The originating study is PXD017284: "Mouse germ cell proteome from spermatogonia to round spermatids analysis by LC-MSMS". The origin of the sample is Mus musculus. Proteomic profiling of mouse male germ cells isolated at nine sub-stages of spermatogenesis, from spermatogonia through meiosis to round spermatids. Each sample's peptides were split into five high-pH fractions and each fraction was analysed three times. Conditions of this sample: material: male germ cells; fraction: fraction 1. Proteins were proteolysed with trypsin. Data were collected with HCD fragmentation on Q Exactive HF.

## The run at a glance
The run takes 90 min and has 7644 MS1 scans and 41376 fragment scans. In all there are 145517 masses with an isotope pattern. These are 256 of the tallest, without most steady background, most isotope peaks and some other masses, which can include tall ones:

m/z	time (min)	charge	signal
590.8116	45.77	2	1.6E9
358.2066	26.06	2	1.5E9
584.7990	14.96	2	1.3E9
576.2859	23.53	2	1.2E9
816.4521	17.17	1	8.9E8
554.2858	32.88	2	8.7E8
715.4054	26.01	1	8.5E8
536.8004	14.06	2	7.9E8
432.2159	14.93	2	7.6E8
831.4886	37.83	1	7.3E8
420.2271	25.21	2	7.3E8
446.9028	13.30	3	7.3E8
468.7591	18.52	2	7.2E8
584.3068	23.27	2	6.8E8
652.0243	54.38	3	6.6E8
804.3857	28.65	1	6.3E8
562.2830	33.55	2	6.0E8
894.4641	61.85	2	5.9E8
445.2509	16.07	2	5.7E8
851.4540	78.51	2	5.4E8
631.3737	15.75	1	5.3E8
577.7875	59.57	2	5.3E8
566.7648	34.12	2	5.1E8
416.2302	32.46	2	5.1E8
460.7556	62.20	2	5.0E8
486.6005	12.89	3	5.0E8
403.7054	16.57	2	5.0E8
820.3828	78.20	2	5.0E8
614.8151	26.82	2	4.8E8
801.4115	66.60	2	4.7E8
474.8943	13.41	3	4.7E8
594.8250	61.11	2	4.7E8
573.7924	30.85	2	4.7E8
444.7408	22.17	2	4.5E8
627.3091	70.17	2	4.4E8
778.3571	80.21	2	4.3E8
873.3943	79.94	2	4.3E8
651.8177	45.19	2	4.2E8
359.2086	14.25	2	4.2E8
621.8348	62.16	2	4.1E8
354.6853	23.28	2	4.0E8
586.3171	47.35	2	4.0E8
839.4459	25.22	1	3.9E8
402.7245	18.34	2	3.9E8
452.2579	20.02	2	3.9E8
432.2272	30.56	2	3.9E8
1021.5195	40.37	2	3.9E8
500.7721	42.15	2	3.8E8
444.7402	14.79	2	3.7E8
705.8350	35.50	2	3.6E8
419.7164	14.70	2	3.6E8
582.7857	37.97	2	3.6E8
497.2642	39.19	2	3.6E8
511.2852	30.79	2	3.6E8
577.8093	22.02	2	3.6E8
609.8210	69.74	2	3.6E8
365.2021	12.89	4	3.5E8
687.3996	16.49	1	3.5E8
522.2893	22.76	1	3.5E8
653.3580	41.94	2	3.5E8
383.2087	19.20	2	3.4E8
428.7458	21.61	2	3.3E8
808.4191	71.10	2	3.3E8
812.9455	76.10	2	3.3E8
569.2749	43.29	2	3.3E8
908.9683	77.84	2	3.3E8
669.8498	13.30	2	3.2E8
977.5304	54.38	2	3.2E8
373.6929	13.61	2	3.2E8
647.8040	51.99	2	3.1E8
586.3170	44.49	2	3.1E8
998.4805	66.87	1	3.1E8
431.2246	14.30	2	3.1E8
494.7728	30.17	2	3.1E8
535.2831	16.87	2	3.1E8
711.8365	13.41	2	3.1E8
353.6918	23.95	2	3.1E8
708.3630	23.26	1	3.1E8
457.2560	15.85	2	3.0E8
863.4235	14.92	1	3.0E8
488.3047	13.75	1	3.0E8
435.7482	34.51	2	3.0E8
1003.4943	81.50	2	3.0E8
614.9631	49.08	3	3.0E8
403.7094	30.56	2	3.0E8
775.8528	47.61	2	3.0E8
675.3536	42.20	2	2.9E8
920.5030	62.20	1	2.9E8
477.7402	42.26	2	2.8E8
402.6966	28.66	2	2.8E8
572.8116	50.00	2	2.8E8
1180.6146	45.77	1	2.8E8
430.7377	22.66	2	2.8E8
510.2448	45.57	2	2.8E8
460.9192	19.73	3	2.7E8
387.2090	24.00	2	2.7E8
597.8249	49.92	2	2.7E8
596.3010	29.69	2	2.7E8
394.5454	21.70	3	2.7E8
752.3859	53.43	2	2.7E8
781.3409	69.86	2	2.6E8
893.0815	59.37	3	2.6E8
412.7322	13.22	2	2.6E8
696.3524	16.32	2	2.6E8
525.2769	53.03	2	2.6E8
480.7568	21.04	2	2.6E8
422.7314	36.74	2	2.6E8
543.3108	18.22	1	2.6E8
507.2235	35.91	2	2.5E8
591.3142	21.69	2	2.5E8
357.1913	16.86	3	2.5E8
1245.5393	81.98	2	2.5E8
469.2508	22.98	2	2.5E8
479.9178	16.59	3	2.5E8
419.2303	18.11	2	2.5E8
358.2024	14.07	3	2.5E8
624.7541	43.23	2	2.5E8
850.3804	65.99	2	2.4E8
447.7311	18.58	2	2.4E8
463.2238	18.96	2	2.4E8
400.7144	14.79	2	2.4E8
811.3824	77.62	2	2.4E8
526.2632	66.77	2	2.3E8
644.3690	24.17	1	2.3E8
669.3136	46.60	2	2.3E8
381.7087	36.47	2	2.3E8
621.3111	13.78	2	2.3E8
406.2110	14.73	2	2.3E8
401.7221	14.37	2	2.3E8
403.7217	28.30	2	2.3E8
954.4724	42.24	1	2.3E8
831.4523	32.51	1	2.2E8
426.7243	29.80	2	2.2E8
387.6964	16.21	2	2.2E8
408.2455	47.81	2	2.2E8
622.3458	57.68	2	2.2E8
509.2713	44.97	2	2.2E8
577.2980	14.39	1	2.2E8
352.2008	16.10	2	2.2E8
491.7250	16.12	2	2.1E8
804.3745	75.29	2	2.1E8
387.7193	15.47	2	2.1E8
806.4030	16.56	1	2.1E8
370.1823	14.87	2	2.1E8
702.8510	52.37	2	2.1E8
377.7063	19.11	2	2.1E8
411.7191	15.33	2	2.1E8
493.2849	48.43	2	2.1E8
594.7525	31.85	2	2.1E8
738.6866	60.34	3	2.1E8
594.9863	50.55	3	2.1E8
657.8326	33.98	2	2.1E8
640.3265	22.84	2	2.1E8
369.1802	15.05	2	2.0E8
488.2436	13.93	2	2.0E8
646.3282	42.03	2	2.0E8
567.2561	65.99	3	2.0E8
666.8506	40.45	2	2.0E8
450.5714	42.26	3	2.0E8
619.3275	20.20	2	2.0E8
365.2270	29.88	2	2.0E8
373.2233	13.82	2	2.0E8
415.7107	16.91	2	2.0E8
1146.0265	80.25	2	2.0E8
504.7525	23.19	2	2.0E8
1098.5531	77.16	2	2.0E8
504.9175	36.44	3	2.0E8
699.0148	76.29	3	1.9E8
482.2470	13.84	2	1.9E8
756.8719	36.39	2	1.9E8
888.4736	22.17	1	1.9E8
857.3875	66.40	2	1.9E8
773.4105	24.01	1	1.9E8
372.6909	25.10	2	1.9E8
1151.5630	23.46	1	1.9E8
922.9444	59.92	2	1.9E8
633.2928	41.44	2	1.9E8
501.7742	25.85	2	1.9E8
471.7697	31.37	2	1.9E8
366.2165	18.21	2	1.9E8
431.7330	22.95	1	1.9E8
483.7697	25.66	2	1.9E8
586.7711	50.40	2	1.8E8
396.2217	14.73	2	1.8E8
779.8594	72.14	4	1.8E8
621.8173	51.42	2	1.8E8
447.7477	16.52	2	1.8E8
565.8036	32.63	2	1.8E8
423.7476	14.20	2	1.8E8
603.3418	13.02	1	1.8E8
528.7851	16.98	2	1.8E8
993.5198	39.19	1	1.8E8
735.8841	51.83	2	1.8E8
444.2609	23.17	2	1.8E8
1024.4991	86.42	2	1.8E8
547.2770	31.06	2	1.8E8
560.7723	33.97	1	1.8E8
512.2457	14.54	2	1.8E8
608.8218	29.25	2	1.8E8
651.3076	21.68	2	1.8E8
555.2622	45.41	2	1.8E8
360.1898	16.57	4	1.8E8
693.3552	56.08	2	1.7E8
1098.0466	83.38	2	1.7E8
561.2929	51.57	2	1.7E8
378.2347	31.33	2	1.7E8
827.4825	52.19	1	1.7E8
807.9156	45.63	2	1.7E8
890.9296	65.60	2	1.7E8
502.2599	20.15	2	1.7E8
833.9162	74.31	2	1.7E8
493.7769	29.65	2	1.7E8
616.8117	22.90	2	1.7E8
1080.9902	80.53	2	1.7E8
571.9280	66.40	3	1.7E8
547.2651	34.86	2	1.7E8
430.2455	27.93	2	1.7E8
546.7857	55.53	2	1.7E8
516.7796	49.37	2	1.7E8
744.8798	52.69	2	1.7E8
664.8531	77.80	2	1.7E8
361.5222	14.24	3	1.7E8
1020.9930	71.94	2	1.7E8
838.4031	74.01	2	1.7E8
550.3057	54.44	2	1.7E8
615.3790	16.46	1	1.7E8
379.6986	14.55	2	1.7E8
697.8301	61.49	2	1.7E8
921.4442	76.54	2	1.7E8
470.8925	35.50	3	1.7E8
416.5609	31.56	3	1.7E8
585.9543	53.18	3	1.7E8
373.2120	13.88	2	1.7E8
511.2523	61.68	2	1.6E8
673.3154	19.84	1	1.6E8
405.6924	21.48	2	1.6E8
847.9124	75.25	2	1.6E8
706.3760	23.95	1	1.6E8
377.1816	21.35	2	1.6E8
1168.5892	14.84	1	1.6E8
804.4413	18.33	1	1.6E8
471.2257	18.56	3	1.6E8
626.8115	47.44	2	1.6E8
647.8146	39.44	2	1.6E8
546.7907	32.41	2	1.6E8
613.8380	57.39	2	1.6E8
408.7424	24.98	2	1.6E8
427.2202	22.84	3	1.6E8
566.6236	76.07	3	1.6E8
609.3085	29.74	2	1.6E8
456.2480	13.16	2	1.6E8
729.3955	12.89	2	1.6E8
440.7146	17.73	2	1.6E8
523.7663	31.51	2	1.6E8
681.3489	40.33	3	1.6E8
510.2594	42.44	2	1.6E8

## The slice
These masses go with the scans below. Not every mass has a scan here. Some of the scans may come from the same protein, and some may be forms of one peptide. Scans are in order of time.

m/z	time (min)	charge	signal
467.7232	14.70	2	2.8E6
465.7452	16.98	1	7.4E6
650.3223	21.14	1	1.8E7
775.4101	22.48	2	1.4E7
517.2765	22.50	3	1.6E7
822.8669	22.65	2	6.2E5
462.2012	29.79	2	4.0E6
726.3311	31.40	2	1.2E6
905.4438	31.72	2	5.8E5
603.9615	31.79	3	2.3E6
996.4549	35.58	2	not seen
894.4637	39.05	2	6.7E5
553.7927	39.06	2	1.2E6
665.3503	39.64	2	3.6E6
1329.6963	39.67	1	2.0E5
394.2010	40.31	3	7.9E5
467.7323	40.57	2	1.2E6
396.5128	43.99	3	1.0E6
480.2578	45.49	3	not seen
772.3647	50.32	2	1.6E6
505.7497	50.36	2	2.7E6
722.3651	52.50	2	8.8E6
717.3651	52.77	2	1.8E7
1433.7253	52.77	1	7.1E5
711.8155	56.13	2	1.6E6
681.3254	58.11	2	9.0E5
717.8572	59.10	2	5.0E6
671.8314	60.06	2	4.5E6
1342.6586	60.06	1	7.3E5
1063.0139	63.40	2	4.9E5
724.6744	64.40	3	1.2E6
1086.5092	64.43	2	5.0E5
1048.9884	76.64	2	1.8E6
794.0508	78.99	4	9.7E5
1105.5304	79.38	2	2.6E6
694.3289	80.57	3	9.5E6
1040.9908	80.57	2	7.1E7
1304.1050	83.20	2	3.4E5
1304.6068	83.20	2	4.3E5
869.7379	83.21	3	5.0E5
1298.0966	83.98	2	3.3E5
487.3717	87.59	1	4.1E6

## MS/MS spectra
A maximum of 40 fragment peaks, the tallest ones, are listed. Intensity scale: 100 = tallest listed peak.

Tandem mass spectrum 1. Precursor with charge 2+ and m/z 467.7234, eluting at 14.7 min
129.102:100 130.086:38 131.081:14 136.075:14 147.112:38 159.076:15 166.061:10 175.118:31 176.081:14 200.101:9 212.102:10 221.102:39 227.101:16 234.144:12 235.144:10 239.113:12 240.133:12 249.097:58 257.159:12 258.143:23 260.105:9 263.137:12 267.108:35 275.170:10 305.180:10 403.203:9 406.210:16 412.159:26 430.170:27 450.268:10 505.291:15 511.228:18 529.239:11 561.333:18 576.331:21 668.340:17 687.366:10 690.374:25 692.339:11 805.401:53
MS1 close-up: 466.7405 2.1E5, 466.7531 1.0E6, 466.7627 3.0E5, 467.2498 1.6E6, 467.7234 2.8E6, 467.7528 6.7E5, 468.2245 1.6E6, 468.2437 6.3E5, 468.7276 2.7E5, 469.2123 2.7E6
Proposed sequence: EHYVMQK, high
Source protein: HAUS augmin-like complex, subunit 6 (Haus6, Q6NV99)
Ions assigned:
y1-H2O+	129.102
y1-NH3+	130.086
imm. Y	136.075
y1+	147.112
internal-YV-CO	235.144
a2+	239.113
b2-H2O+	249.097
y2-H2O+	257.159
y2-NH3+	258.143
internal-MQ	260.105
internal-YV	263.137
b2+	267.108
y2+	275.170
y6++	403.203
y3+	406.210
b3-H2O+	412.159
b3+	430.170
b4-H2O+	511.228
b4+	529.239
y5+	668.340
y6+	805.401

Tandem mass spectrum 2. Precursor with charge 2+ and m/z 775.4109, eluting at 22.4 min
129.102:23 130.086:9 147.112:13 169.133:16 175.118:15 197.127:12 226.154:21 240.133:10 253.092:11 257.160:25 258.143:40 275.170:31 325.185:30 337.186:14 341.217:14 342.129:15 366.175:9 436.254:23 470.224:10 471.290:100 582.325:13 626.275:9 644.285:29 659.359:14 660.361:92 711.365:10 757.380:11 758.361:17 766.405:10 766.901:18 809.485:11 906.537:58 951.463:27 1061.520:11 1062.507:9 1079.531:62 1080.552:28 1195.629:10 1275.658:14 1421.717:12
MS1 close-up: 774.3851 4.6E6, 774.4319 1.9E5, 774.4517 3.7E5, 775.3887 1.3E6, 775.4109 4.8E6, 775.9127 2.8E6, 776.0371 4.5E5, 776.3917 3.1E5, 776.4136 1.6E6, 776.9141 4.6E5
Proposed sequence: KPEDSSPPLQPVQK, high
Source protein: Piwi-like protein 2 (Piwil2, Q8CDG1)
Ions assigned:
y1-H2O+	129.102
y1-NH3+	130.086
y1+	147.112
internal-PV-CO	169.133
internal-PV	197.127
b2+	226.154
y2-H2O+	257.160
y2-NH3+	258.143
y2+	275.170
internal-QPV	325.185
b3-H2O+	337.186
internal-PED	342.129
internal-PPLQ	436.254
b4+	470.224
y4+	471.290
y5-NH3+	582.325
b6-H2O+	626.275
b6+	644.285
y13++	711.365
precursor-H2O++	766.405
precursor-NH3++	766.901
y7+	809.485
y8+	906.537
b10-H2O+	1061.520
b10-NH3+	1062.507
b10+	1079.531
y11+	1195.629
b12+	1275.658
y13+	1421.717

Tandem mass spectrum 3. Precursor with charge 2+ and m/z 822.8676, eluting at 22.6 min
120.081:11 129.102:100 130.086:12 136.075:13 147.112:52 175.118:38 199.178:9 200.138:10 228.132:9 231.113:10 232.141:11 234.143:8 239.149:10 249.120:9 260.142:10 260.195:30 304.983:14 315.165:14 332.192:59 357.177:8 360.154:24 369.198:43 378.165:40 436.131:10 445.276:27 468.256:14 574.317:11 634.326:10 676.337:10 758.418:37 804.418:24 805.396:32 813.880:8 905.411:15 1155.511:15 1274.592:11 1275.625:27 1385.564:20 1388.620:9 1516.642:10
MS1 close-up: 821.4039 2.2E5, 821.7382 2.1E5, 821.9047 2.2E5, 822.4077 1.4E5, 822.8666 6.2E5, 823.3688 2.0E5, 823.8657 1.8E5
Proposed sequence: KMETSYNQC[Carbamidomethyl]QDLK, high
Source protein: CAP-Gly domain-containing linker protein 1 (Clip1, Q922J3)
Ions assigned:
y1-H2O+	129.102
y1-NH3+	130.086
imm. Y	136.075
y1+	147.112
b2+	260.142
y2+	260.195
internal-QDL	357.177
precursor-H2O++	813.880
y7+	905.411
y9+	1155.511
b11+	1385.564
y12+	1516.642

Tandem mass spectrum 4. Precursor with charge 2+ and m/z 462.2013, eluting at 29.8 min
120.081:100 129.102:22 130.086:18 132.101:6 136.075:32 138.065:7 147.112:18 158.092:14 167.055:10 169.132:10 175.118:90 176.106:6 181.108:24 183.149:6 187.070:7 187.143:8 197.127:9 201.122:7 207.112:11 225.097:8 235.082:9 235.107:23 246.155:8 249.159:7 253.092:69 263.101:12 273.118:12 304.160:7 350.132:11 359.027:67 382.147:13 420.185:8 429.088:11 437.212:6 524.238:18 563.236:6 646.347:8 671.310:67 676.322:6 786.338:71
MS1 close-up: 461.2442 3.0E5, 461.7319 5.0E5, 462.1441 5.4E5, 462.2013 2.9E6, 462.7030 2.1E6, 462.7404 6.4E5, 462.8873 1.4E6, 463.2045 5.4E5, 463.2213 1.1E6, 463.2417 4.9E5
Proposed sequence: HDFSFDR, high
Source protein: Kinesin-like protein KIFC1 (Kifc1, Q9QWT9)
Ions assigned:
imm. F	120.081
y1-NH3+	158.092
y1+	175.118
internal-FS-CO	207.112
a2+	225.097
b2-H2O+	235.082
internal-FS	235.107
b2+	253.092
internal-DF	263.101
y2-NH3+	273.118
internal-DFS	350.132
b3-H2O+	382.147
y3-NH3+	420.185
y3+	437.212
y4+	524.238
y5+	671.310
y6+	786.338

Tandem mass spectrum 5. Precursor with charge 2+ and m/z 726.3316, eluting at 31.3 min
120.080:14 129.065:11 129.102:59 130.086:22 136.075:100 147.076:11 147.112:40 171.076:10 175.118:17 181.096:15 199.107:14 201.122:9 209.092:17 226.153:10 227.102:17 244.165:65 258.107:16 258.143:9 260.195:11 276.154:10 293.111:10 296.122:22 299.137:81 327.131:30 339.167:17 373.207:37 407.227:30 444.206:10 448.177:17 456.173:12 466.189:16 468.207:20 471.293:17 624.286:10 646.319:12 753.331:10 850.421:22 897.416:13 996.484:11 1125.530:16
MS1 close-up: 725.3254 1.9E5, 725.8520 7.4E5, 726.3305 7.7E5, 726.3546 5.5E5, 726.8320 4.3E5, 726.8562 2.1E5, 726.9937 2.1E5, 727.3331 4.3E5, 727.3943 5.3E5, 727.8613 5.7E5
Proposed sequence: YYEVNHC[Carbamidomethyl]LPEK, high
Source protein: Piwi-like protein 2 (Piwil2, Q8CDG1)
Ions assigned:
y1-H2O+	129.102
y1-NH3+	130.086
imm. Y	136.075
y1+	147.112
internal-PE-CO	199.107
internal-PE-H2O	209.092
internal-PE	227.102
y2-H2O+	258.143
y2+	276.154
internal-YE	293.111
a2+	299.137
b2+	327.131
y3+	373.207
b3+	456.173
y5+	646.319
y7+	897.416
y8+	996.484
y9+	1125.530

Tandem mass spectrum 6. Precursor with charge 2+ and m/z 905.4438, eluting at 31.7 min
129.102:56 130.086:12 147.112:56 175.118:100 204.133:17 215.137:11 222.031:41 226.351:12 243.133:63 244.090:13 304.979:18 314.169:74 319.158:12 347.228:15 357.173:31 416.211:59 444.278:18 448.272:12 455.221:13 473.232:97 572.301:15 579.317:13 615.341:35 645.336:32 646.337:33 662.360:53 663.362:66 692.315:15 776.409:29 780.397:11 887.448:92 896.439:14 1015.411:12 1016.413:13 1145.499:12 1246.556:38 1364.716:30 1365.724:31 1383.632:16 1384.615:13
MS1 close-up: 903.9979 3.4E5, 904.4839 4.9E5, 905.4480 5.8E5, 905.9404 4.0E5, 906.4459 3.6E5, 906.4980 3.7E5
Proposed sequence: LEAIHTDHQGEMTSLK, fairly high
Source protein: CAP-Gly domain-containing linker protein 1 (Clip1, Q922J3)
Ions assigned:
y1-H2O+	129.102
y1-NH3+	130.086
y1+	147.112
a2+	215.137
b2+	243.133
b3+	314.169
y3+	347.228
y4+	448.272
y5+	579.317
y12++	692.315
b7+	780.397
precursor-H2O++	896.439
y11+	1246.556
y12+	1383.632

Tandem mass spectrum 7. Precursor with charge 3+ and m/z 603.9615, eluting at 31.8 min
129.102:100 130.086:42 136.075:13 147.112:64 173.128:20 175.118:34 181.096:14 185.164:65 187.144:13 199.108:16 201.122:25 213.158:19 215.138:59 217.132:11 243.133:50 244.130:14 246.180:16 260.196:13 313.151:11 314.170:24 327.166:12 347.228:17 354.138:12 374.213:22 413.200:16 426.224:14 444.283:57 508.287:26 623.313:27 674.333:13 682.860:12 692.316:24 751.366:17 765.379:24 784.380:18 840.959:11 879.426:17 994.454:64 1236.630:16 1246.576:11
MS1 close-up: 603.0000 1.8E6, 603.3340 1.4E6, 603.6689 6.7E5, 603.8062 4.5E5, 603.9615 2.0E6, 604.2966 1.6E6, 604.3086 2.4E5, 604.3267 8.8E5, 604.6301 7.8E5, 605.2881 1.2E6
The same neutral mass as scan 6, at another charge and at about the same time. Shared peaks include that scan's b2+, b3+, y1+, y3+, y11+ and y12++.
Proposed sequence: LEAIHTDHQGEMTSLK, high
Source protein: CAP-Gly domain-containing linker protein 1 (Clip1, Q922J3)
Ions assigned:
y1-H2O+	129.102
y1-NH3+	130.086
y1+	147.112
a2+	215.138
b2+	243.133
y2+	260.196
b3+	314.170
y3+	347.228
internal-HTD	354.138
y12++	692.316
y7+	765.379
y14++	784.380
y11+	1246.576

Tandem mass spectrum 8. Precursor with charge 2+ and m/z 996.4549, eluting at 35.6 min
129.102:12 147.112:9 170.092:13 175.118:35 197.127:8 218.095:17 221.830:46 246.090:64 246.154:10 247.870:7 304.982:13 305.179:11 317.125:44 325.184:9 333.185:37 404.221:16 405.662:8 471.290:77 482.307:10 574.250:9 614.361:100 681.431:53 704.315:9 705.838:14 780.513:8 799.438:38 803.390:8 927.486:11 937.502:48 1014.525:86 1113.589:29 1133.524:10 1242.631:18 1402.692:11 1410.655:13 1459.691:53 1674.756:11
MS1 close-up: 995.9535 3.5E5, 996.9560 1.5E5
Proposed sequence: NMASQGC[Carbamidomethyl]EVSQGQPLASAR as its M+1 isotope, high
Source protein: Protein SHQ1 homolog (Shq1, Q7TMX5)
Ions assigned:
y1+	175.118
a2+	218.095
b2+	246.090
y2+	246.154
b3+	317.125
y3+	333.185
y4+	404.221
y6+	614.361
y8+	799.438
y9+	927.486
y10+	1014.525
y11+	1113.589
y12+	1242.631
y13+	1402.692
y14+	1459.691
y16+	1674.756

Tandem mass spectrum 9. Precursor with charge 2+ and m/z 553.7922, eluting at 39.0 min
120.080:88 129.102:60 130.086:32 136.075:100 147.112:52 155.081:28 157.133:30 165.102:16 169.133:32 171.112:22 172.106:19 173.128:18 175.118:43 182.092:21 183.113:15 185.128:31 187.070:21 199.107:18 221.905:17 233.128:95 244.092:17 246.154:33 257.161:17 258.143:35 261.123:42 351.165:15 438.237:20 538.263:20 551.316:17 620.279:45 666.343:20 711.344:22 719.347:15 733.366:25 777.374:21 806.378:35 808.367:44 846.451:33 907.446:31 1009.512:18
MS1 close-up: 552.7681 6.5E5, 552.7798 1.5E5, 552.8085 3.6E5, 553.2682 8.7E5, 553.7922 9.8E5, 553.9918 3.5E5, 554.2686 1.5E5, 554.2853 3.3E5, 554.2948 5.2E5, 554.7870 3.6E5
Proposed sequence: QALQDLYQK, high
Source protein: Nonsense-mediated mRNA decay factor SMG7 (Smg7, Q5RJH6)
Ions assigned:
y1-H2O+	129.102
y1-NH3+	130.086
imm. Y	136.075
y1+	147.112
a2+	172.106
b2-H2O+	182.092
y2-H2O+	257.161
y2-NH3+	258.143
y3+	438.237
b5-H2O+	538.263
y4+	551.316
y5+	666.343
y6-NH3+	777.374

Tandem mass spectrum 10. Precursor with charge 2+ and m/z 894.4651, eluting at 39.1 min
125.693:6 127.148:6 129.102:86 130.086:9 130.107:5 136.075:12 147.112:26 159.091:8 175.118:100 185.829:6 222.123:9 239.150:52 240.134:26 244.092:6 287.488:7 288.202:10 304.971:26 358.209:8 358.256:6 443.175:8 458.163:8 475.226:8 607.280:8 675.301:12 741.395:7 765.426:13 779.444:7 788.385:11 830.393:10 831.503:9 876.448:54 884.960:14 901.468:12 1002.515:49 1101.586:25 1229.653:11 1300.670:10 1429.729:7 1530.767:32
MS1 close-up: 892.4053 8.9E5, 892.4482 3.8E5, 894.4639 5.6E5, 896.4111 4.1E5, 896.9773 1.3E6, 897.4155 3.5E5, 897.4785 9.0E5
Proposed sequence: QKTEAQVTLLAEQGDR as its M+1 isotope, high
Source protein: Kinesin-like protein KIFC1 (Kifc1, Q9QWT9)
Ions assigned:
y1+	175.118
b2-H2O+	239.150
b2-NH3+	240.134
b3+	358.209
y4+	475.226
y6+	675.301
y7+	788.385
precursor-H2O++	884.960
y8+	901.468
y9+	1002.515
y10+	1101.586
y11+	1229.653
y12+	1300.670
y13+	1429.729
y14+	1530.767

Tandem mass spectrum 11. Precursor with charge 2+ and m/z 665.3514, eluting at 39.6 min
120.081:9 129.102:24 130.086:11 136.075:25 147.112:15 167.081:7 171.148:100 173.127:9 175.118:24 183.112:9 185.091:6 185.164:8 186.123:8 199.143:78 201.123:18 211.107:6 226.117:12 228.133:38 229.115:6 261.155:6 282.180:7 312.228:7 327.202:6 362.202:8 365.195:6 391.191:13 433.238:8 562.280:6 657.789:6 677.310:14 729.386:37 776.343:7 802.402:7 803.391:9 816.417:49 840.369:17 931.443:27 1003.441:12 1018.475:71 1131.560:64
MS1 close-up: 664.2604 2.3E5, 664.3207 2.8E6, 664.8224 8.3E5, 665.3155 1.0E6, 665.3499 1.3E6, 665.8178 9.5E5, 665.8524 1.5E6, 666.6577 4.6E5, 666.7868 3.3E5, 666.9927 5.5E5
Proposed sequence: VVLSDSPQLSER, high
Source protein: HAUS augmin-like complex, subunit 6 (Haus6, Q6NV99)
Ions assigned:
internal-SP-H2O	167.081
a2+	171.148
internal-LS-CO	173.127
y1+	175.118
internal-LS-H2O	183.112
internal-SP	185.091
b2+	199.143
internal-LS	201.123
internal-PQ	226.117
b3+	312.228
y6++	365.195
y3+	391.191
y6+	729.386
y7+	816.417
y8+	931.443
y9+	1018.475
y10+	1131.560

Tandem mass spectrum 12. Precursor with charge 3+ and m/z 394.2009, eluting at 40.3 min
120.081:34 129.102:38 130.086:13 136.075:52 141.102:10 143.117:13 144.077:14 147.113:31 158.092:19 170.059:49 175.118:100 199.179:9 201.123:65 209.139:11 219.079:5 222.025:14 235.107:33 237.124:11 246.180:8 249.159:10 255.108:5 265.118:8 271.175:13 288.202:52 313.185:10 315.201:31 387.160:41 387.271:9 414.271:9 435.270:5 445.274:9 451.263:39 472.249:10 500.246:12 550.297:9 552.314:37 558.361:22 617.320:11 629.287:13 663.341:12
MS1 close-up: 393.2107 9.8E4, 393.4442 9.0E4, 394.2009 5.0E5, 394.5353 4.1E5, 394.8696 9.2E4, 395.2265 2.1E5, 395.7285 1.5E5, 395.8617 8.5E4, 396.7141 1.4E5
Proposed sequence: DDRIETYIR, high
Source protein: Piwi-like protein 2 (Piwil2, Q8CDG1)
Ions assigned:
imm. Y	136.075
y1-NH3+	158.092
y1+	175.118
internal-TY-CO	237.124
internal-TY	265.118
y2-NH3+	271.175
y2+	288.202
b3+	387.160
y3+	451.263
a4+	472.249
b4+	500.246
y4+	552.314
b5+	629.287
y5-H2O+	663.341

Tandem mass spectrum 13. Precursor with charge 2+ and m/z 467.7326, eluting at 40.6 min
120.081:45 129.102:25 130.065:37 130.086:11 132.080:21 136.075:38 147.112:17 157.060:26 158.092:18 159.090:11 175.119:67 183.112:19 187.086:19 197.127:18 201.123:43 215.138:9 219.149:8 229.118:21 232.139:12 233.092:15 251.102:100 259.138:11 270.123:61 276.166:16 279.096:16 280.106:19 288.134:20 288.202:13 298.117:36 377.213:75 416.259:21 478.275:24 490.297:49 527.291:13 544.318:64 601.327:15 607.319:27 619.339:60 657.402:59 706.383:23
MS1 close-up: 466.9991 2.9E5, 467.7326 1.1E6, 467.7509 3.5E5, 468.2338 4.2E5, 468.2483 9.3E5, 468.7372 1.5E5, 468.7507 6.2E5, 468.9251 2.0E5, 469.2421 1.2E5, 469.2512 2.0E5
Proposed sequence: EWEITTR, high
Source protein: Isoform 3 of Oxidation resistance protein 1 (Oxr1, Q4KMM3-3) (or a close relative)
Ions assigned:
y1-NH3+	158.092
imm. W	159.090
y1+	175.119
y2-NH3+	259.138
y2+	276.166
a2+	288.134
b2-H2O+	298.117
y3+	377.213
y4+	490.297
y5-H2O+	601.327
y5+	619.339

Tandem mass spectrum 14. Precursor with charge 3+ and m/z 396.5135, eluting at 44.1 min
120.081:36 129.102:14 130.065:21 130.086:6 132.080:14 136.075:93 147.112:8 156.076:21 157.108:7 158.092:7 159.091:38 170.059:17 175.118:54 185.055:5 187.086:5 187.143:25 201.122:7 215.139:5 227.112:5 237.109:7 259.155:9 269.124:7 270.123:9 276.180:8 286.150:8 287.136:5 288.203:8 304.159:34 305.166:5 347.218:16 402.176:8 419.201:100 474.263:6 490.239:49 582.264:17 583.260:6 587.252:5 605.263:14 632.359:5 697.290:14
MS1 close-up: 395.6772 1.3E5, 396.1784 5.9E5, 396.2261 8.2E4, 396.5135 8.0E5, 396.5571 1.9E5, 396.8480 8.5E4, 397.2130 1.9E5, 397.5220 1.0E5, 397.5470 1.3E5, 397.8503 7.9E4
Proposed sequence: RFDYDWER as its M+1 isotope, high
Source protein: Ubiquitin carboxyl-terminal hydrolase 9X (Usp9x, P70398) (or a close relative)
Ions assigned:
imm. F	120.081
imm. Y	136.075
y1-H2O+	157.108
y1-NH3+	158.092
imm. W	159.091
y1+	175.118
y3-NH3++	237.109
a2+	276.180
y2-H2O+	286.150
y2-NH3+	287.136
y2+	304.159
b3-NH3+	402.176
b3+	419.201
y3+	490.239
b4+	582.264
y4-H2O+	587.252
y4+	605.263
b5+	697.290

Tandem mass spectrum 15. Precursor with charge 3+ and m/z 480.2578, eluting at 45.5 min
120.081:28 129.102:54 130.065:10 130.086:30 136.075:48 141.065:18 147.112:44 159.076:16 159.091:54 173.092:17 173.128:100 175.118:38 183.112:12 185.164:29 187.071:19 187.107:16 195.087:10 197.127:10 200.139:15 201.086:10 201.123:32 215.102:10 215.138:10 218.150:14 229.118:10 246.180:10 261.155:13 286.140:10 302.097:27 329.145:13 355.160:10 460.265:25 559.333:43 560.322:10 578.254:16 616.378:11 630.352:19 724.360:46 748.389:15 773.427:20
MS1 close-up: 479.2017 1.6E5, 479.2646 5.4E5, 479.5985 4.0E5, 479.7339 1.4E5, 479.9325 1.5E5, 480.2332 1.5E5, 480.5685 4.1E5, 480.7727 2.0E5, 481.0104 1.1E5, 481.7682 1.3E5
Proposed sequence: LDGAPGQAVGEVVAR, fairly high
Source protein: Signal-induced proliferation-associated protein 1 (Sipa1, P46062)
Ions assigned:
y1+	175.118
a2+	201.123
b2+	229.118
b3+	286.140
y6+	630.352

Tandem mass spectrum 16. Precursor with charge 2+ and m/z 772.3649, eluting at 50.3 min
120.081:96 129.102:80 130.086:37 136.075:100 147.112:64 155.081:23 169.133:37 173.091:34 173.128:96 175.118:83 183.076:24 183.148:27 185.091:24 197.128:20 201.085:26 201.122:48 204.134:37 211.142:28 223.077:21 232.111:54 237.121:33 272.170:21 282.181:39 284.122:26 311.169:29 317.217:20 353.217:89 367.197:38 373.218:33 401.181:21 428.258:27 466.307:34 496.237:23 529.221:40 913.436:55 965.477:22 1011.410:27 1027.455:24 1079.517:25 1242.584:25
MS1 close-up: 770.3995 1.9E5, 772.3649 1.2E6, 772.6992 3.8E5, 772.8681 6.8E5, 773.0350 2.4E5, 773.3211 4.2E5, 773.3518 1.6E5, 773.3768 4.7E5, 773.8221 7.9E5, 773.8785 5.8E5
Proposed sequence: EATYNDLQIEYGK, high
Source protein: CASP8-associated protein 2 (Casp8ap2, Q9WUF3)
Ions assigned:
y1-H2O+	129.102
y1-NH3+	130.086
imm. Y	136.075
y1+	147.112
a2+	173.091
b2-H2O+	183.076
b2+	201.085
y2+	204.134
b3-H2O+	284.122
y3+	367.197
y4+	496.237
y8+	965.477
y9+	1079.517
y10+	1242.584

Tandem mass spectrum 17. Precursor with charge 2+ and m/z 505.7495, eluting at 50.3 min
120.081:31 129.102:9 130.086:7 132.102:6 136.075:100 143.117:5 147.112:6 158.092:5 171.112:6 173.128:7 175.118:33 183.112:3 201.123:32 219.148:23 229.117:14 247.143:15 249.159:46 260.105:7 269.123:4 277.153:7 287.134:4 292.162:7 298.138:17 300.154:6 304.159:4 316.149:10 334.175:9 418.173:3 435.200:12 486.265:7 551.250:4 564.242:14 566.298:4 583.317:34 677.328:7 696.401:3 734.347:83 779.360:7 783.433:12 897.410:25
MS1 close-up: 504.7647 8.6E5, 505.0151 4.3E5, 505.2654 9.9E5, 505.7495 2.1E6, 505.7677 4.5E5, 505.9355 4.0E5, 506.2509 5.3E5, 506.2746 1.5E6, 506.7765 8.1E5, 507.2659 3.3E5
Proposed sequence: LYGLEMER, high
Source protein: Kinesin-like protein KIFC1 (Kifc1, Q9QWT9)
Ions assigned:
imm. Y	136.075
internal-GL-CO	143.117
y1-NH3+	158.092
internal-GL	171.112
y1+	175.118
a2+	249.159
b2+	277.153
y2-NH3+	287.134
internal-GLE	300.154
y2+	304.159
b3+	334.175
y3-NH3+	418.173
y3+	435.200
y4+	564.242
y5+	677.328
y6+	734.347
y7+	897.410
Probable second peptide in the scan: DLSLPPVDR, charge 2, m/z 506.27; its peaks: b2+ 229.117, b3+ 316.149, y4+ 486.265, y5+ 583.317, y6+ 696.401, y7+ 783.433

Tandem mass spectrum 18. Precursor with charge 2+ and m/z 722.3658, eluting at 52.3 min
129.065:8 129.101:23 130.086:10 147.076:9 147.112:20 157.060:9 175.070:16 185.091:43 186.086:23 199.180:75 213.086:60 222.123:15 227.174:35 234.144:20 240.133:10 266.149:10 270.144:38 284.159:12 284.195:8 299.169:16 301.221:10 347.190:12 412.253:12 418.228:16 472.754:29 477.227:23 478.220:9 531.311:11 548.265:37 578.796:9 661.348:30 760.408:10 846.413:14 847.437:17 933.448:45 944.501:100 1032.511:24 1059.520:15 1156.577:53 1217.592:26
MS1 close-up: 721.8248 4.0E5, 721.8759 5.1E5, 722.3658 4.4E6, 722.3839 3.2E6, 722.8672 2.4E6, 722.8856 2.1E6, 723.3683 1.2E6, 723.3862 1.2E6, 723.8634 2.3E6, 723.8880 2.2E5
Proposed sequence: SSLPDPSVLAAGDSK, high
Source protein: Piwi-like protein 2 (Piwil2, Q8CDG1)
Ions assigned:
internal-AG	129.065
y1-H2O+	129.101
y1-NH3+	130.086
a2+	147.076
y1+	147.112
b2-H2O+	157.060
b2+	175.070
internal-PS	185.091
internal-PD	213.086
y2+	234.144
internal-PSV-H2O	266.149
b3-H2O+	270.144
internal-PSV	284.159
y10++	472.754
y5+	477.227
y6+	548.265
y12++	578.796
y7+	661.348
y10+	944.501
y11+	1059.520
y12+	1156.577
Probable second peptide in the scan: LLGQVSAEDLAAEK, charge 2, m/z 722.38; its peaks: b2+ 227.174, b3+ 284.195, y3+ 347.190, b4+ 412.253, y4+ 418.228, y5+ 531.311, y8+ 846.413, y9+ 933.448, y10+ 1032.511, y12+ 1217.592

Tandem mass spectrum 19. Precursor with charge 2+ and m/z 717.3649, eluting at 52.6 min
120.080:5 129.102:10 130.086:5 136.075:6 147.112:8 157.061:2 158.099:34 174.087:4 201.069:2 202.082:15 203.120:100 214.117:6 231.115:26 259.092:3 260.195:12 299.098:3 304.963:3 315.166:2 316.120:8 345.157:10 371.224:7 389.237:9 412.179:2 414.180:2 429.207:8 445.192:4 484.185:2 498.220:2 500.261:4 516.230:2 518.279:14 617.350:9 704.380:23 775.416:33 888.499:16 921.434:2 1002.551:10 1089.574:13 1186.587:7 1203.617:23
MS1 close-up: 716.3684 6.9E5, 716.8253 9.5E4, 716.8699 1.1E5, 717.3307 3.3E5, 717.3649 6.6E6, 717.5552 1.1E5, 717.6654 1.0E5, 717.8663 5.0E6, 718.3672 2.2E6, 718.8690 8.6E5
Proposed sequence: MVNSNLASVEELK, high
Source protein: Pyruvate dehydrogenase E1 component subunit alpha, somatic form, mitochondrial (Pdha1, P35486)
Ions assigned:
y1-H2O+	129.102
y1-NH3+	130.086
y1+	147.112
internal-NS-CO	174.087
internal-NS	202.082
a2+	203.120
internal-VN	214.117
b2+	231.115
internal-EE	259.092
y2+	260.195
internal-SNL	315.166
b3+	345.157
y3-H2O+	371.224
y3+	389.237
b4-H2O+	414.180
internal-NSNL	429.207
internal-SVEE	445.192
y4+	518.279
y5+	617.350
y6+	704.380
y7+	775.416
y8+	888.499
y9+	1002.551
y10+	1089.574
y11-NH3+	1186.587
y11+	1203.617

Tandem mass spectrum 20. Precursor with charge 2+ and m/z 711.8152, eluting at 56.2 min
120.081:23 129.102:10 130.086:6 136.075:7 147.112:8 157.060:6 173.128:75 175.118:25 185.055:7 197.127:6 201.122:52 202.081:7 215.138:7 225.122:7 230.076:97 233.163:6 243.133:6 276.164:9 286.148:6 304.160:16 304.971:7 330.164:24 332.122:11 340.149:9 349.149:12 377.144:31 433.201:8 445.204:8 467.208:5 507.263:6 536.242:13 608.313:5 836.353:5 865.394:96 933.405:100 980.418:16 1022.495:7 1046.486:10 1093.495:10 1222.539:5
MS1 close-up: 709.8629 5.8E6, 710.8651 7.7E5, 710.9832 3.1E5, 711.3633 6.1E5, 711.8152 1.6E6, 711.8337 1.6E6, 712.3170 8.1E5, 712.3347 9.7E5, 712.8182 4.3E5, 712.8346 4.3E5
Proposed sequence: NN[Deamidated]FLPNADMETR, medium; N[Deamidated]NFLPNADMETR, very low
Positional isomers that this scan does not fully resolve.
Source protein: Ubiquitin carboxyl-terminal hydrolase 9X (Usp9x, P70398)
Ions assigned, taking the likeliest candidate:
imm. F	120.081
y1+	175.118
a2+	202.081
b2+	230.076
y2+	276.164
a3+	349.149
b3+	377.144
y8++	467.208
y4+	536.242
y7+	836.353
y8+	933.405
y9+	1046.486

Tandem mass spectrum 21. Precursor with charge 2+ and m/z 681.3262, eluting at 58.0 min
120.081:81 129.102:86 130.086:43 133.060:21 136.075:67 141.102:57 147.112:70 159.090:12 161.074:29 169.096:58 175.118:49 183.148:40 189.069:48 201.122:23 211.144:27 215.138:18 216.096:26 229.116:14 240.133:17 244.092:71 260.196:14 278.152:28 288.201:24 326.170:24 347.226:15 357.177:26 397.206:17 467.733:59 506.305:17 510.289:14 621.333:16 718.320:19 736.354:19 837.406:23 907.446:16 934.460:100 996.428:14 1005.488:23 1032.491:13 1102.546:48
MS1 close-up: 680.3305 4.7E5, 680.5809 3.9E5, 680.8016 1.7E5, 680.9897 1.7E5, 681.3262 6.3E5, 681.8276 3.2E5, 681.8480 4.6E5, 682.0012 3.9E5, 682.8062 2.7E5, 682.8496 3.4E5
Proposed sequence: GMAPAPTDDLFAR, high
Source protein: Signal-induced proliferation-associated protein 1 (Sipa1, P46062)
Ions assigned:
imm. F	120.081
a2+	161.074
y1+	175.118
b2+	189.069
internal-APA	240.133
y8++	467.733
y4+	506.305
y5+	621.333
y6+	736.354
y7+	837.406
y8+	934.460
y9+	1005.488
y10+	1102.546

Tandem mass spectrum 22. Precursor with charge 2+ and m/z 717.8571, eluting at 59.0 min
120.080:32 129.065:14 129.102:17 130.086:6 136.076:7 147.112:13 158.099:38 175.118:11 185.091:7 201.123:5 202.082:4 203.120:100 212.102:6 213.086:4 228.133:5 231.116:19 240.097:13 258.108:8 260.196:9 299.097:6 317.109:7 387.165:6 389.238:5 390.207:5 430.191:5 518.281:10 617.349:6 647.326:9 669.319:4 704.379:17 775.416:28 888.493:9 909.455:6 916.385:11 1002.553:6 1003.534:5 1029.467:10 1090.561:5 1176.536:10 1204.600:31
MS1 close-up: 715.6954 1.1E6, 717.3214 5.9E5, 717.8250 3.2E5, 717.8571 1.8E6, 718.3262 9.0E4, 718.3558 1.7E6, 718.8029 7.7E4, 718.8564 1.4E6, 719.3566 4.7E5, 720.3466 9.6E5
Relative to scan 19, this peptide measures about 0.98 Da heavier. Shared peaks include scan 19's y1+, y2+, y3+, y4+, y5+, y6+, y7+ and y8+. Moved by the same mass: that scan's y9+ to 1003.534, y10+ to 1090.561, y11+ to 1204.600.
Proposed sequence: MVNSN[Deamidated]LASVEELK, fairly high
Source protein: Pyruvate dehydrogenase E1 component subunit alpha, somatic form, mitochondrial (Pdha1, P35486)
Ions assigned:
y1-H2O+	129.102
y1-NH3+	130.086
y1+	147.112
internal-NS	202.082
a2+	203.120
b2+	231.116
y2+	260.196
internal-NSN[Deamidated]-H2O	299.097
internal-NSN[Deamidated]	317.109
y3+	389.238
internal-NSN[Deamidated]L	430.191
y4+	518.281
y5+	617.349
y6+	704.379
y7+	775.416
y8+	888.493
y9+	1003.534
y10+	1090.561
y11+	1204.600

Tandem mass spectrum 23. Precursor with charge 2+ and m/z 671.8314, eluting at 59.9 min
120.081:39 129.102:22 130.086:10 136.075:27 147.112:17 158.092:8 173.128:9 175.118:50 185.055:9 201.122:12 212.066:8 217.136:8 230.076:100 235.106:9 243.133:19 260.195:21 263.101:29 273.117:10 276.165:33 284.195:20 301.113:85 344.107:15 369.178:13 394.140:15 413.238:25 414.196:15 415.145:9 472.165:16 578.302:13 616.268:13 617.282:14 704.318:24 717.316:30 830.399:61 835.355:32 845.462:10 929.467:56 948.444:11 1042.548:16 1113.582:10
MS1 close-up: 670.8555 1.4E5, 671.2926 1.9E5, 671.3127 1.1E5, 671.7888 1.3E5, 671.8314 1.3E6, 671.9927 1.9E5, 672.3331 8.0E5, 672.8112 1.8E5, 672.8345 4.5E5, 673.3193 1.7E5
Proposed sequence: DNALVITYYDR, high
Source protein: Zinc finger protein ZPR1 (Zpr1, Q62384)
Ions assigned:
imm. Y	136.075
y1-NH3+	158.092
y1+	175.118
b2-H2O+	212.066
b2+	230.076
a3+	273.117
internal-ALV	284.195
b3+	301.113
b4+	414.196
y4+	616.268
y5+	717.316
y6+	830.399
y7+	929.467
y8+	1042.548
y9+	1113.582

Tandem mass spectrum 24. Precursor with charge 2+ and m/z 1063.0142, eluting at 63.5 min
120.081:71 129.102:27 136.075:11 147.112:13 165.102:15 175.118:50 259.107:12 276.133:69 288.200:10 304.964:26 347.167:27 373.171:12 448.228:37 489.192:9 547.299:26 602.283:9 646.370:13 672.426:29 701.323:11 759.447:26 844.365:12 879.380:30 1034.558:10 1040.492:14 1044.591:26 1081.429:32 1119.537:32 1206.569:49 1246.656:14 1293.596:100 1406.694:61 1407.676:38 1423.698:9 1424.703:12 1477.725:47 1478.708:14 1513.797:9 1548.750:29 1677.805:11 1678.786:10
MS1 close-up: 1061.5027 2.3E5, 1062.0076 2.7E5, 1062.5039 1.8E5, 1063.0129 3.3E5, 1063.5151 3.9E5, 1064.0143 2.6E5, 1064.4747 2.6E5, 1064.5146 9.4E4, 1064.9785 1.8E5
Proposed sequence: FQATEAALSSSQEEVVC[Carbamidomethyl]LR, high
Source protein: Kinesin-like protein KIFC1 (Kifc1, Q9QWT9)
Ions assigned:
imm. F	120.081
y1+	175.118
b2-NH3+	259.107
b2+	276.133
y2+	288.200
b3+	347.167
internal-ATEA	373.171
b4+	448.228
y4+	547.299
y5+	646.370
b7-H2O+	701.323
y9+	1119.537
y10+	1206.569
y11+	1293.596
y12+	1406.694
y13+	1477.725
y14+	1548.750
b16+	1677.805

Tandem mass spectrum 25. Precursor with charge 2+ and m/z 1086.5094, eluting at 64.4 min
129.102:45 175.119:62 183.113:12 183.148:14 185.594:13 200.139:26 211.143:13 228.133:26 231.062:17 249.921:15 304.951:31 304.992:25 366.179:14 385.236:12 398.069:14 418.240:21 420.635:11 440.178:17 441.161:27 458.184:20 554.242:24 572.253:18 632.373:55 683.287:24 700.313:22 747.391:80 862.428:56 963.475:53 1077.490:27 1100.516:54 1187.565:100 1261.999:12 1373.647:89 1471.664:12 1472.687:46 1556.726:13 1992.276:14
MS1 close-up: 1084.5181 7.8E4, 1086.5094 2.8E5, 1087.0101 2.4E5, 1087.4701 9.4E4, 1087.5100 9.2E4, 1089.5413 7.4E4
Proposed sequence: QVDDLEVWSHTN[Deamidated]DTIGSVR, high
Source protein: Ubiquitin carboxyl-terminal hydrolase 9X (Usp9x, P70398)
Ions assigned:
y1+	175.119
a2+	200.139
b2+	228.133
internal-DD	231.062
y4+	418.240
b4-H2O+	440.178
b4-NH3+	441.161
b4+	458.184
b5-NH3+	554.242
y6+	632.373
b6-NH3+	683.287
b6+	700.313
y7+	747.391
y8+	862.428
y9+	963.475
precursor-H2O++	1077.490
y10+	1100.516
y11+	1187.565
y12+	1373.647
y13+	1472.687

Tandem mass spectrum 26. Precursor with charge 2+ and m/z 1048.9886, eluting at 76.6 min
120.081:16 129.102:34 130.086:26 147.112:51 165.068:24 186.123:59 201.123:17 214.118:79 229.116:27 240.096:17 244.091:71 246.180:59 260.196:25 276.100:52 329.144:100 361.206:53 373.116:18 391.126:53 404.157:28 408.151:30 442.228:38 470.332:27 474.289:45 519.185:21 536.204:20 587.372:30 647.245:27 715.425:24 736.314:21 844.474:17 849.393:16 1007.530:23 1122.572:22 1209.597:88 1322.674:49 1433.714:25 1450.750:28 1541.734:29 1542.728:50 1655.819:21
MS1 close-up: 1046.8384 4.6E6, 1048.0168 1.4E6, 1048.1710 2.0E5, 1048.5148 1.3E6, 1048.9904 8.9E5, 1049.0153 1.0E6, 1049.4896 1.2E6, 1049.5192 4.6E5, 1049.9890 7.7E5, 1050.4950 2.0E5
Proposed sequence: DQM[Oxidation]QQQLSDYEQLLDVK, high
Source protein: Lamin-B1 (Lmnb1, P14733)
Ions assigned:
y1-H2O+	129.102
y1-NH3+	130.086
y1+	147.112
internal-LS	201.123
internal-LD	229.116
b2+	244.091
y2+	246.180
internal-QM[Oxidation]	276.100
y3+	361.206
b3-H2O+	373.116
b3+	391.126
internal-QM[Oxidation]Q	404.157
y4+	474.289
b4+	519.185
y5+	587.372
b5+	647.245
y6+	715.425
y7+	844.474
y8+	1007.530
y9+	1122.572
y10+	1209.597
y11+	1322.674
y12-NH3+	1433.714
y12+	1450.750

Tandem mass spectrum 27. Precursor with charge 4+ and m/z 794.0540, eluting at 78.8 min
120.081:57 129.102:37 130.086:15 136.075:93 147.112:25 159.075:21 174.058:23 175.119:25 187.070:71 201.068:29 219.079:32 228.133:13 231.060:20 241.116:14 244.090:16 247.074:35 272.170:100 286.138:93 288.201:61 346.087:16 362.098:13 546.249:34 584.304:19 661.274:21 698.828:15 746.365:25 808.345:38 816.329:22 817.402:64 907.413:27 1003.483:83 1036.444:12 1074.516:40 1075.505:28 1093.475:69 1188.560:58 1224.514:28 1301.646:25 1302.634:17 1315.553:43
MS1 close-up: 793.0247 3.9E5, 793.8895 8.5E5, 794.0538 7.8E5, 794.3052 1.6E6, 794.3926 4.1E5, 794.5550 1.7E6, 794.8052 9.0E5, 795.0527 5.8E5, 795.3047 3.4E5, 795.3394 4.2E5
Proposed sequence: MDDDEEMKNQC[Carbamidomethyl]FGGEYMGEVFDHMMK, fairly high
Source protein: Ubiquitin carboxyl-terminal hydrolase 9X (Usp9x, P70398) (or a close relative)
Ions assigned:
imm. F	120.081
y1-H2O+	129.102
y1-NH3+	130.086
imm. Y	136.075
y1+	147.112
a2+	219.079
internal-GGE	244.090
b2+	247.074
internal-GEV	286.138
internal-DDD	346.087
b3+	362.098
y4+	546.249
y5+	661.274
y6+	808.345
y7+	907.413
y8+	1036.444
y9+	1093.475
y10+	1224.514

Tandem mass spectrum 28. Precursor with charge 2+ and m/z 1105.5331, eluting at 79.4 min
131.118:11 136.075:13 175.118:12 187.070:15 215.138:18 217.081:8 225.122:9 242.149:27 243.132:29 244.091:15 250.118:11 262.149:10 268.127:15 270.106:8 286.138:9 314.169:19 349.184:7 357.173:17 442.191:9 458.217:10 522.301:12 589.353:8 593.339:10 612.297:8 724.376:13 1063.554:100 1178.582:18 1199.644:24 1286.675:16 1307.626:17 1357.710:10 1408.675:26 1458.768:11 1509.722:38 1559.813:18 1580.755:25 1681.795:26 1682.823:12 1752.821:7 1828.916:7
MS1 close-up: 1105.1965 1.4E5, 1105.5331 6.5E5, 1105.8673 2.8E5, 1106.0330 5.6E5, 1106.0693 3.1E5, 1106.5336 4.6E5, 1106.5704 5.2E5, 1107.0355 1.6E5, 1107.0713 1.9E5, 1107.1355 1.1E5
Proposed sequence: LQDTATATTEDPELMAFLSR, high
Source protein: GDP-fucose protein O-fucosyltransferase 4 (Fut11, Q8BHC9)
Ions assigned:
y1+	175.118
internal-EL-CO	215.138
internal-DT	217.081
b2-NH3+	225.122
b2+	242.149
internal-EL	243.132
internal-QD	244.091
y2+	262.149
b3+	357.173
b4+	458.217
y4+	522.301
y5+	593.339
b6-H2O+	612.297
y6+	724.376
y9+	1063.554
y10+	1178.582
y11+	1307.626
y12+	1408.675
y13+	1509.722
y14+	1580.755
y15+	1681.795
y16+	1752.821

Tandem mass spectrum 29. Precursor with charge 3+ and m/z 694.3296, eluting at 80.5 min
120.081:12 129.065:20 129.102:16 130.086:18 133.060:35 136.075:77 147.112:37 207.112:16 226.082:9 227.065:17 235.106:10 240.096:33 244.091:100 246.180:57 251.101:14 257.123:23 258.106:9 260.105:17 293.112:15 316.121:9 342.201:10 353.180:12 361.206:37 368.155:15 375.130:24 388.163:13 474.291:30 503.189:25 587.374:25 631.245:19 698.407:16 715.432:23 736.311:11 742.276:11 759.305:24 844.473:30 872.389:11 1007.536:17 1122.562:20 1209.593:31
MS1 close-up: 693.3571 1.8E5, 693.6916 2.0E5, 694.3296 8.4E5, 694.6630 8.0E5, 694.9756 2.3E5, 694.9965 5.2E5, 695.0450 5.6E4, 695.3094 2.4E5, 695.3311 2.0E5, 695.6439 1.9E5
Relative to scan 26, this peptide measures about 16.00 Da lighter. The peaks in common include scan 26's y3+, y4+, y5+, y6+, y7+, y8+, y9+ and y10+. Moved by the same mass: scan 26's b3+ to 375.130, b4+ to 503.189, b5+ to 631.245.
Proposed sequence: DQMQQQLSDYEQLLDVK, high
Source protein: Lamin-B1 (Lmnb1, P14733)
Ions assigned:
y1-H2O+	129.102
y1-NH3+	130.086
imm. Y	136.075
y1+	147.112
b2-H2O+	226.082
b2-NH3+	227.065
internal-EQ-H2O	240.096
b2+	244.091
y2+	246.180
internal-QQ	257.123
internal-EQ	258.106
internal-QM	260.105
internal-YE	293.112
internal-LLD	342.201
y3+	361.206
b3+	375.130
internal-QMQ	388.163
y4+	474.291
b4+	503.189
y5+	587.374
b5+	631.245
y6-NH3+	698.407
y6+	715.432
b6-NH3+	742.276
b6+	759.305
y7+	844.473
b7+	872.389
y8+	1007.536
y9+	1122.562
y10+	1209.593

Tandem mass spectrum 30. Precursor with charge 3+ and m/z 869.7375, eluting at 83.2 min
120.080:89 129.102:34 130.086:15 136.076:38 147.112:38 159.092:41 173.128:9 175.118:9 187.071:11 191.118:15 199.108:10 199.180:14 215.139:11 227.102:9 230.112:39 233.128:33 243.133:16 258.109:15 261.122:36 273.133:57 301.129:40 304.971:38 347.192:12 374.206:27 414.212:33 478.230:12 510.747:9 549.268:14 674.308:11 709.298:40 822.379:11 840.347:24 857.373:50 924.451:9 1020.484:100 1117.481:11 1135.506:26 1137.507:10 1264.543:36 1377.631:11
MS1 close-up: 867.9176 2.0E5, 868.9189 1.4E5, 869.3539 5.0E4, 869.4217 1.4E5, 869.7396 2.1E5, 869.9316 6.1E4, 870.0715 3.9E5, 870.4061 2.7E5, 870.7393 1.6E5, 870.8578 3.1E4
Proposed sequence: NWIEENAPYLLEDPTLC[Carbamidomethyl]AMAEK, high
Source protein: Aldo-keto reductase family 1, member C-like (Akr1cl, Q3UXL1)
Ions assigned:
y1-H2O+	129.102
y1-NH3+	130.086
imm. Y	136.076
y1+	147.112
imm. W	159.092
internal-PT	199.108
internal-TL	215.139
internal-PY-CO	233.128
internal-IE	243.133
internal-PY	261.122
a2+	273.133
b2+	301.129
y3+	347.192
internal-PYL	374.206
b3+	414.212
y4+	478.230
y9++	510.747
y5+	549.268
y6+	709.298
y7+	822.379
b7-NH3+	840.347
b7+	857.373
y9+	1020.484
b9+	1117.481
y10+	1135.506
y11+	1264.543
y12+	1377.631

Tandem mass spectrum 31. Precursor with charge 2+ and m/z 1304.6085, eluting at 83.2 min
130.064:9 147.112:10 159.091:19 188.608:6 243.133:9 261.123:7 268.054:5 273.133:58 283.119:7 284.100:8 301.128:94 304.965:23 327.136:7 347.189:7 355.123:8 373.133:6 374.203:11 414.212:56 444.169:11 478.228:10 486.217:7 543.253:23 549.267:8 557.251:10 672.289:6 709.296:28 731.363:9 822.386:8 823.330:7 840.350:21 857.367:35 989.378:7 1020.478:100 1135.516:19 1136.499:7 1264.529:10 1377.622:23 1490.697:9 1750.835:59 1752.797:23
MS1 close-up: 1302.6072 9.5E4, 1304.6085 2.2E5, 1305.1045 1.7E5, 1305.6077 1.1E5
Proposed sequence: NWIEENAPYLLEDPTLC[Carbamidomethyl]AMAEK as its M+1 isotope, high
Source protein: Aldo-keto reductase family 1, member C-like (Akr1cl, Q3UXL1)
Ions assigned:
y1+	147.112
imm. W	159.091
internal-IE	243.133
internal-PY	261.123
a2+	273.133
b2-H2O+	283.119
b2-NH3+	284.100
b2+	301.128
y3+	347.189
internal-EEN-H2O	355.123
internal-EEN	373.133
internal-PYL	374.203
b3+	414.212
internal-EENA	444.169
y4+	478.228
internal-IEEN	486.217
b4+	543.253
y5+	549.267
b5+	672.289
y6+	709.296
y7+	822.386
b7-NH3+	840.350
b7+	857.367
y9+	1020.478
y10+	1135.516
y11+	1264.529
y12+	1377.622
y13+	1490.697
y15+	1750.835

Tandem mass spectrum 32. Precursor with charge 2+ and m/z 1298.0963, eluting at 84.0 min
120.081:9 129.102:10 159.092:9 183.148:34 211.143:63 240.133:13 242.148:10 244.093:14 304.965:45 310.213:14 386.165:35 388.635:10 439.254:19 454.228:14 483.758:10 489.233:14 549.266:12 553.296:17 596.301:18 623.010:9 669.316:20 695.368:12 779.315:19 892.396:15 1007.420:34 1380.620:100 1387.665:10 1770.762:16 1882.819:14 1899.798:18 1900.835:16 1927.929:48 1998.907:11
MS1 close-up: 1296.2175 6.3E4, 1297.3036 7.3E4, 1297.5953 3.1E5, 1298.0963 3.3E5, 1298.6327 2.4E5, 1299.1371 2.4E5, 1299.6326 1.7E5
Proposed sequence: AAGADPLVENFEPLYDLDDSWEK as its M+1 isotope, fairly high
Source protein: Nuclear factor NF-kappa-B p105 subunit (Nfkb1, P25799)
Ions assigned:
imm. F	120.081
y1-H2O+	129.102
imm. W	159.092
internal-PL-CO	183.148
internal-PL	211.143
internal-EN	244.093
internal-PLV	310.213
b5+	386.165
internal-PLVE	439.254
internal-PLYD	489.233
y4+	549.266
internal-PLVEN	553.296
b7+	596.301
b8+	695.368
y6+	779.315
y7+	892.396
y8+	1007.420
y11+	1380.620
y14+	1770.762
y15-NH3+	1882.819
y15+	1899.798
y16+	1998.907

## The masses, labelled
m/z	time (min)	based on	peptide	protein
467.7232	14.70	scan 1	EHYVMQK	Haus6
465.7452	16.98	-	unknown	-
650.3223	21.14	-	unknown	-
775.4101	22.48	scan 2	KPEDSSPPLQPVQK	Piwil2
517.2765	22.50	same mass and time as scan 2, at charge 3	KPEDSSPPLQPVQK	Piwil2
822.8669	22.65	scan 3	KMETSYNQC[Carbamidomethyl]QDLK	Clip1
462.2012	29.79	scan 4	HDFSFDR	Kifc1
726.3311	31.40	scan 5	YYEVNHC[Carbamidomethyl]LPEK	Piwil2
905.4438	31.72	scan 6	LEAIHTDHQGEMTSLK	Clip1
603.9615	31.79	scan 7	LEAIHTDHQGEMTSLK	Clip1
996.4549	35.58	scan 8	NMASQGC[Carbamidomethyl]EVSQGQPLASAR as its M+1 isotope	Shq1
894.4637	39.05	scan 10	QKTEAQVTLLAEQGDR as its M+1 isotope	Kifc1
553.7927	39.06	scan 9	QALQDLYQK	Smg7
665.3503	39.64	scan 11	VVLSDSPQLSER	Haus6
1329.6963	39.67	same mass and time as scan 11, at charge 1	VVLSDSPQLSER	Haus6
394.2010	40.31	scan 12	DDRIETYIR	Piwil2
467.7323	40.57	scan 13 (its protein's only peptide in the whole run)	EWEITTR	Oxr1 (or a close relative) (rests on one peptide)
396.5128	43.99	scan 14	RFDYDWER as its M+1 isotope	Usp9x (or a close relative)
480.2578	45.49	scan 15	LDGAPGQAVGEVVAR	Sipa1
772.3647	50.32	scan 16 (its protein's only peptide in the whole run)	EATYNDLQIEYGK	Casp8ap2 (rests on one peptide)
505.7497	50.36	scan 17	LYGLEMER	Kifc1
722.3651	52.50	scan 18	SSLPDPSVLAAGDSK	Piwil2
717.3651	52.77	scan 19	MVNSNLASVEELK	Pdha1
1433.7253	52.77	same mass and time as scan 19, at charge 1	MVNSNLASVEELK	Pdha1
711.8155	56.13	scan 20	NN[Deamidated]FLPNADMETR (site uncertain)	Usp9x
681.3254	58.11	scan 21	GMAPAPTDDLFAR	Sipa1
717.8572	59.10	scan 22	MVNSN[Deamidated]LASVEELK	Pdha1
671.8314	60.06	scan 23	DNALVITYYDR	Zpr1
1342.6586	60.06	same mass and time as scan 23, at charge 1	DNALVITYYDR	Zpr1
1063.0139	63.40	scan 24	FQATEAALSSSQEEVVC[Carbamidomethyl]LR	Kifc1
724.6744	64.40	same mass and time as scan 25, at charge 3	QVDDLEVWSHTN[Deamidated]DTIGSVR	Usp9x
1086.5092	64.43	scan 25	QVDDLEVWSHTN[Deamidated]DTIGSVR	Usp9x
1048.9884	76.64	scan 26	DQM[Oxidation]QQQLSDYEQLLDVK	Lmnb1
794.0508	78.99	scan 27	MDDDEEMKNQC[Carbamidomethyl]FGGEYMGEVFDHMMK	Usp9x (or a close relative)
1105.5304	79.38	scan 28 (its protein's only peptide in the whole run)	LQDTATATTEDPELMAFLSR	Fut11 (rests on one peptide)
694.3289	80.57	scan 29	DQMQQQLSDYEQLLDVK	Lmnb1
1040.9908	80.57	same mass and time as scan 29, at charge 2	DQMQQQLSDYEQLLDVK	Lmnb1
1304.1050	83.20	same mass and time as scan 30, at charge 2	NWIEENAPYLLEDPTLC[Carbamidomethyl]AMAEK	Akr1cl
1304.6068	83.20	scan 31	NWIEENAPYLLEDPTLC[Carbamidomethyl]AMAEK as its M+1 isotope	Akr1cl
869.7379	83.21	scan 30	NWIEENAPYLLEDPTLC[Carbamidomethyl]AMAEK	Akr1cl
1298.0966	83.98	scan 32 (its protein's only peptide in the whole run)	AAGADPLVENFEPLYDLDDSWEK as its M+1 isotope	Nfkb1 (rests on one peptide)
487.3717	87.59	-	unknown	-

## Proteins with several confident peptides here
- Scans 1 and 11: 2 peptides of HAUS augmin-like complex, subunit 6 (Haus6, Q6NV99). These scans cover residues 182-188 and 545-556 of its 933 residues.
- Scans 2, 5, 12 and 18: 4 peptides of Piwi-like protein 2 (Piwil2, Q8CDG1). These scans cover residues 51-64, 116-130, 644-652 and 797-807 of its 971 residues.
- Scans 3, 6 and 7: 2 peptides of CAP-Gly domain-containing linker protein 1 (Clip1, Q922J3). These scans cover residues 512-527 and 967-979 of its 1391 residues.
- Scans 4, 10, 17 and 24: 4 peptides of Kinesin-like protein KIFC1 (Kifc1, Q9QWT9). These scans cover residues 256-298 and 371-377 of its 674 residues.
- Scans 14, 20, 25 and 27: 4 peptides of Ubiquitin carboxyl-terminal hydrolase 9X (Usp9x, P70398). These scans cover residues 898-916, 1133-1144, 1799-1806 and 1910-1935 of its 2559 residues. 2 of the peptides could also come from a close relative.
- Scans 15 and 21: 2 peptides of Signal-induced proliferation-associated protein 1 (Sipa1, P46062). These scans cover residues 12-24 and 656-670 of its 1037 residues.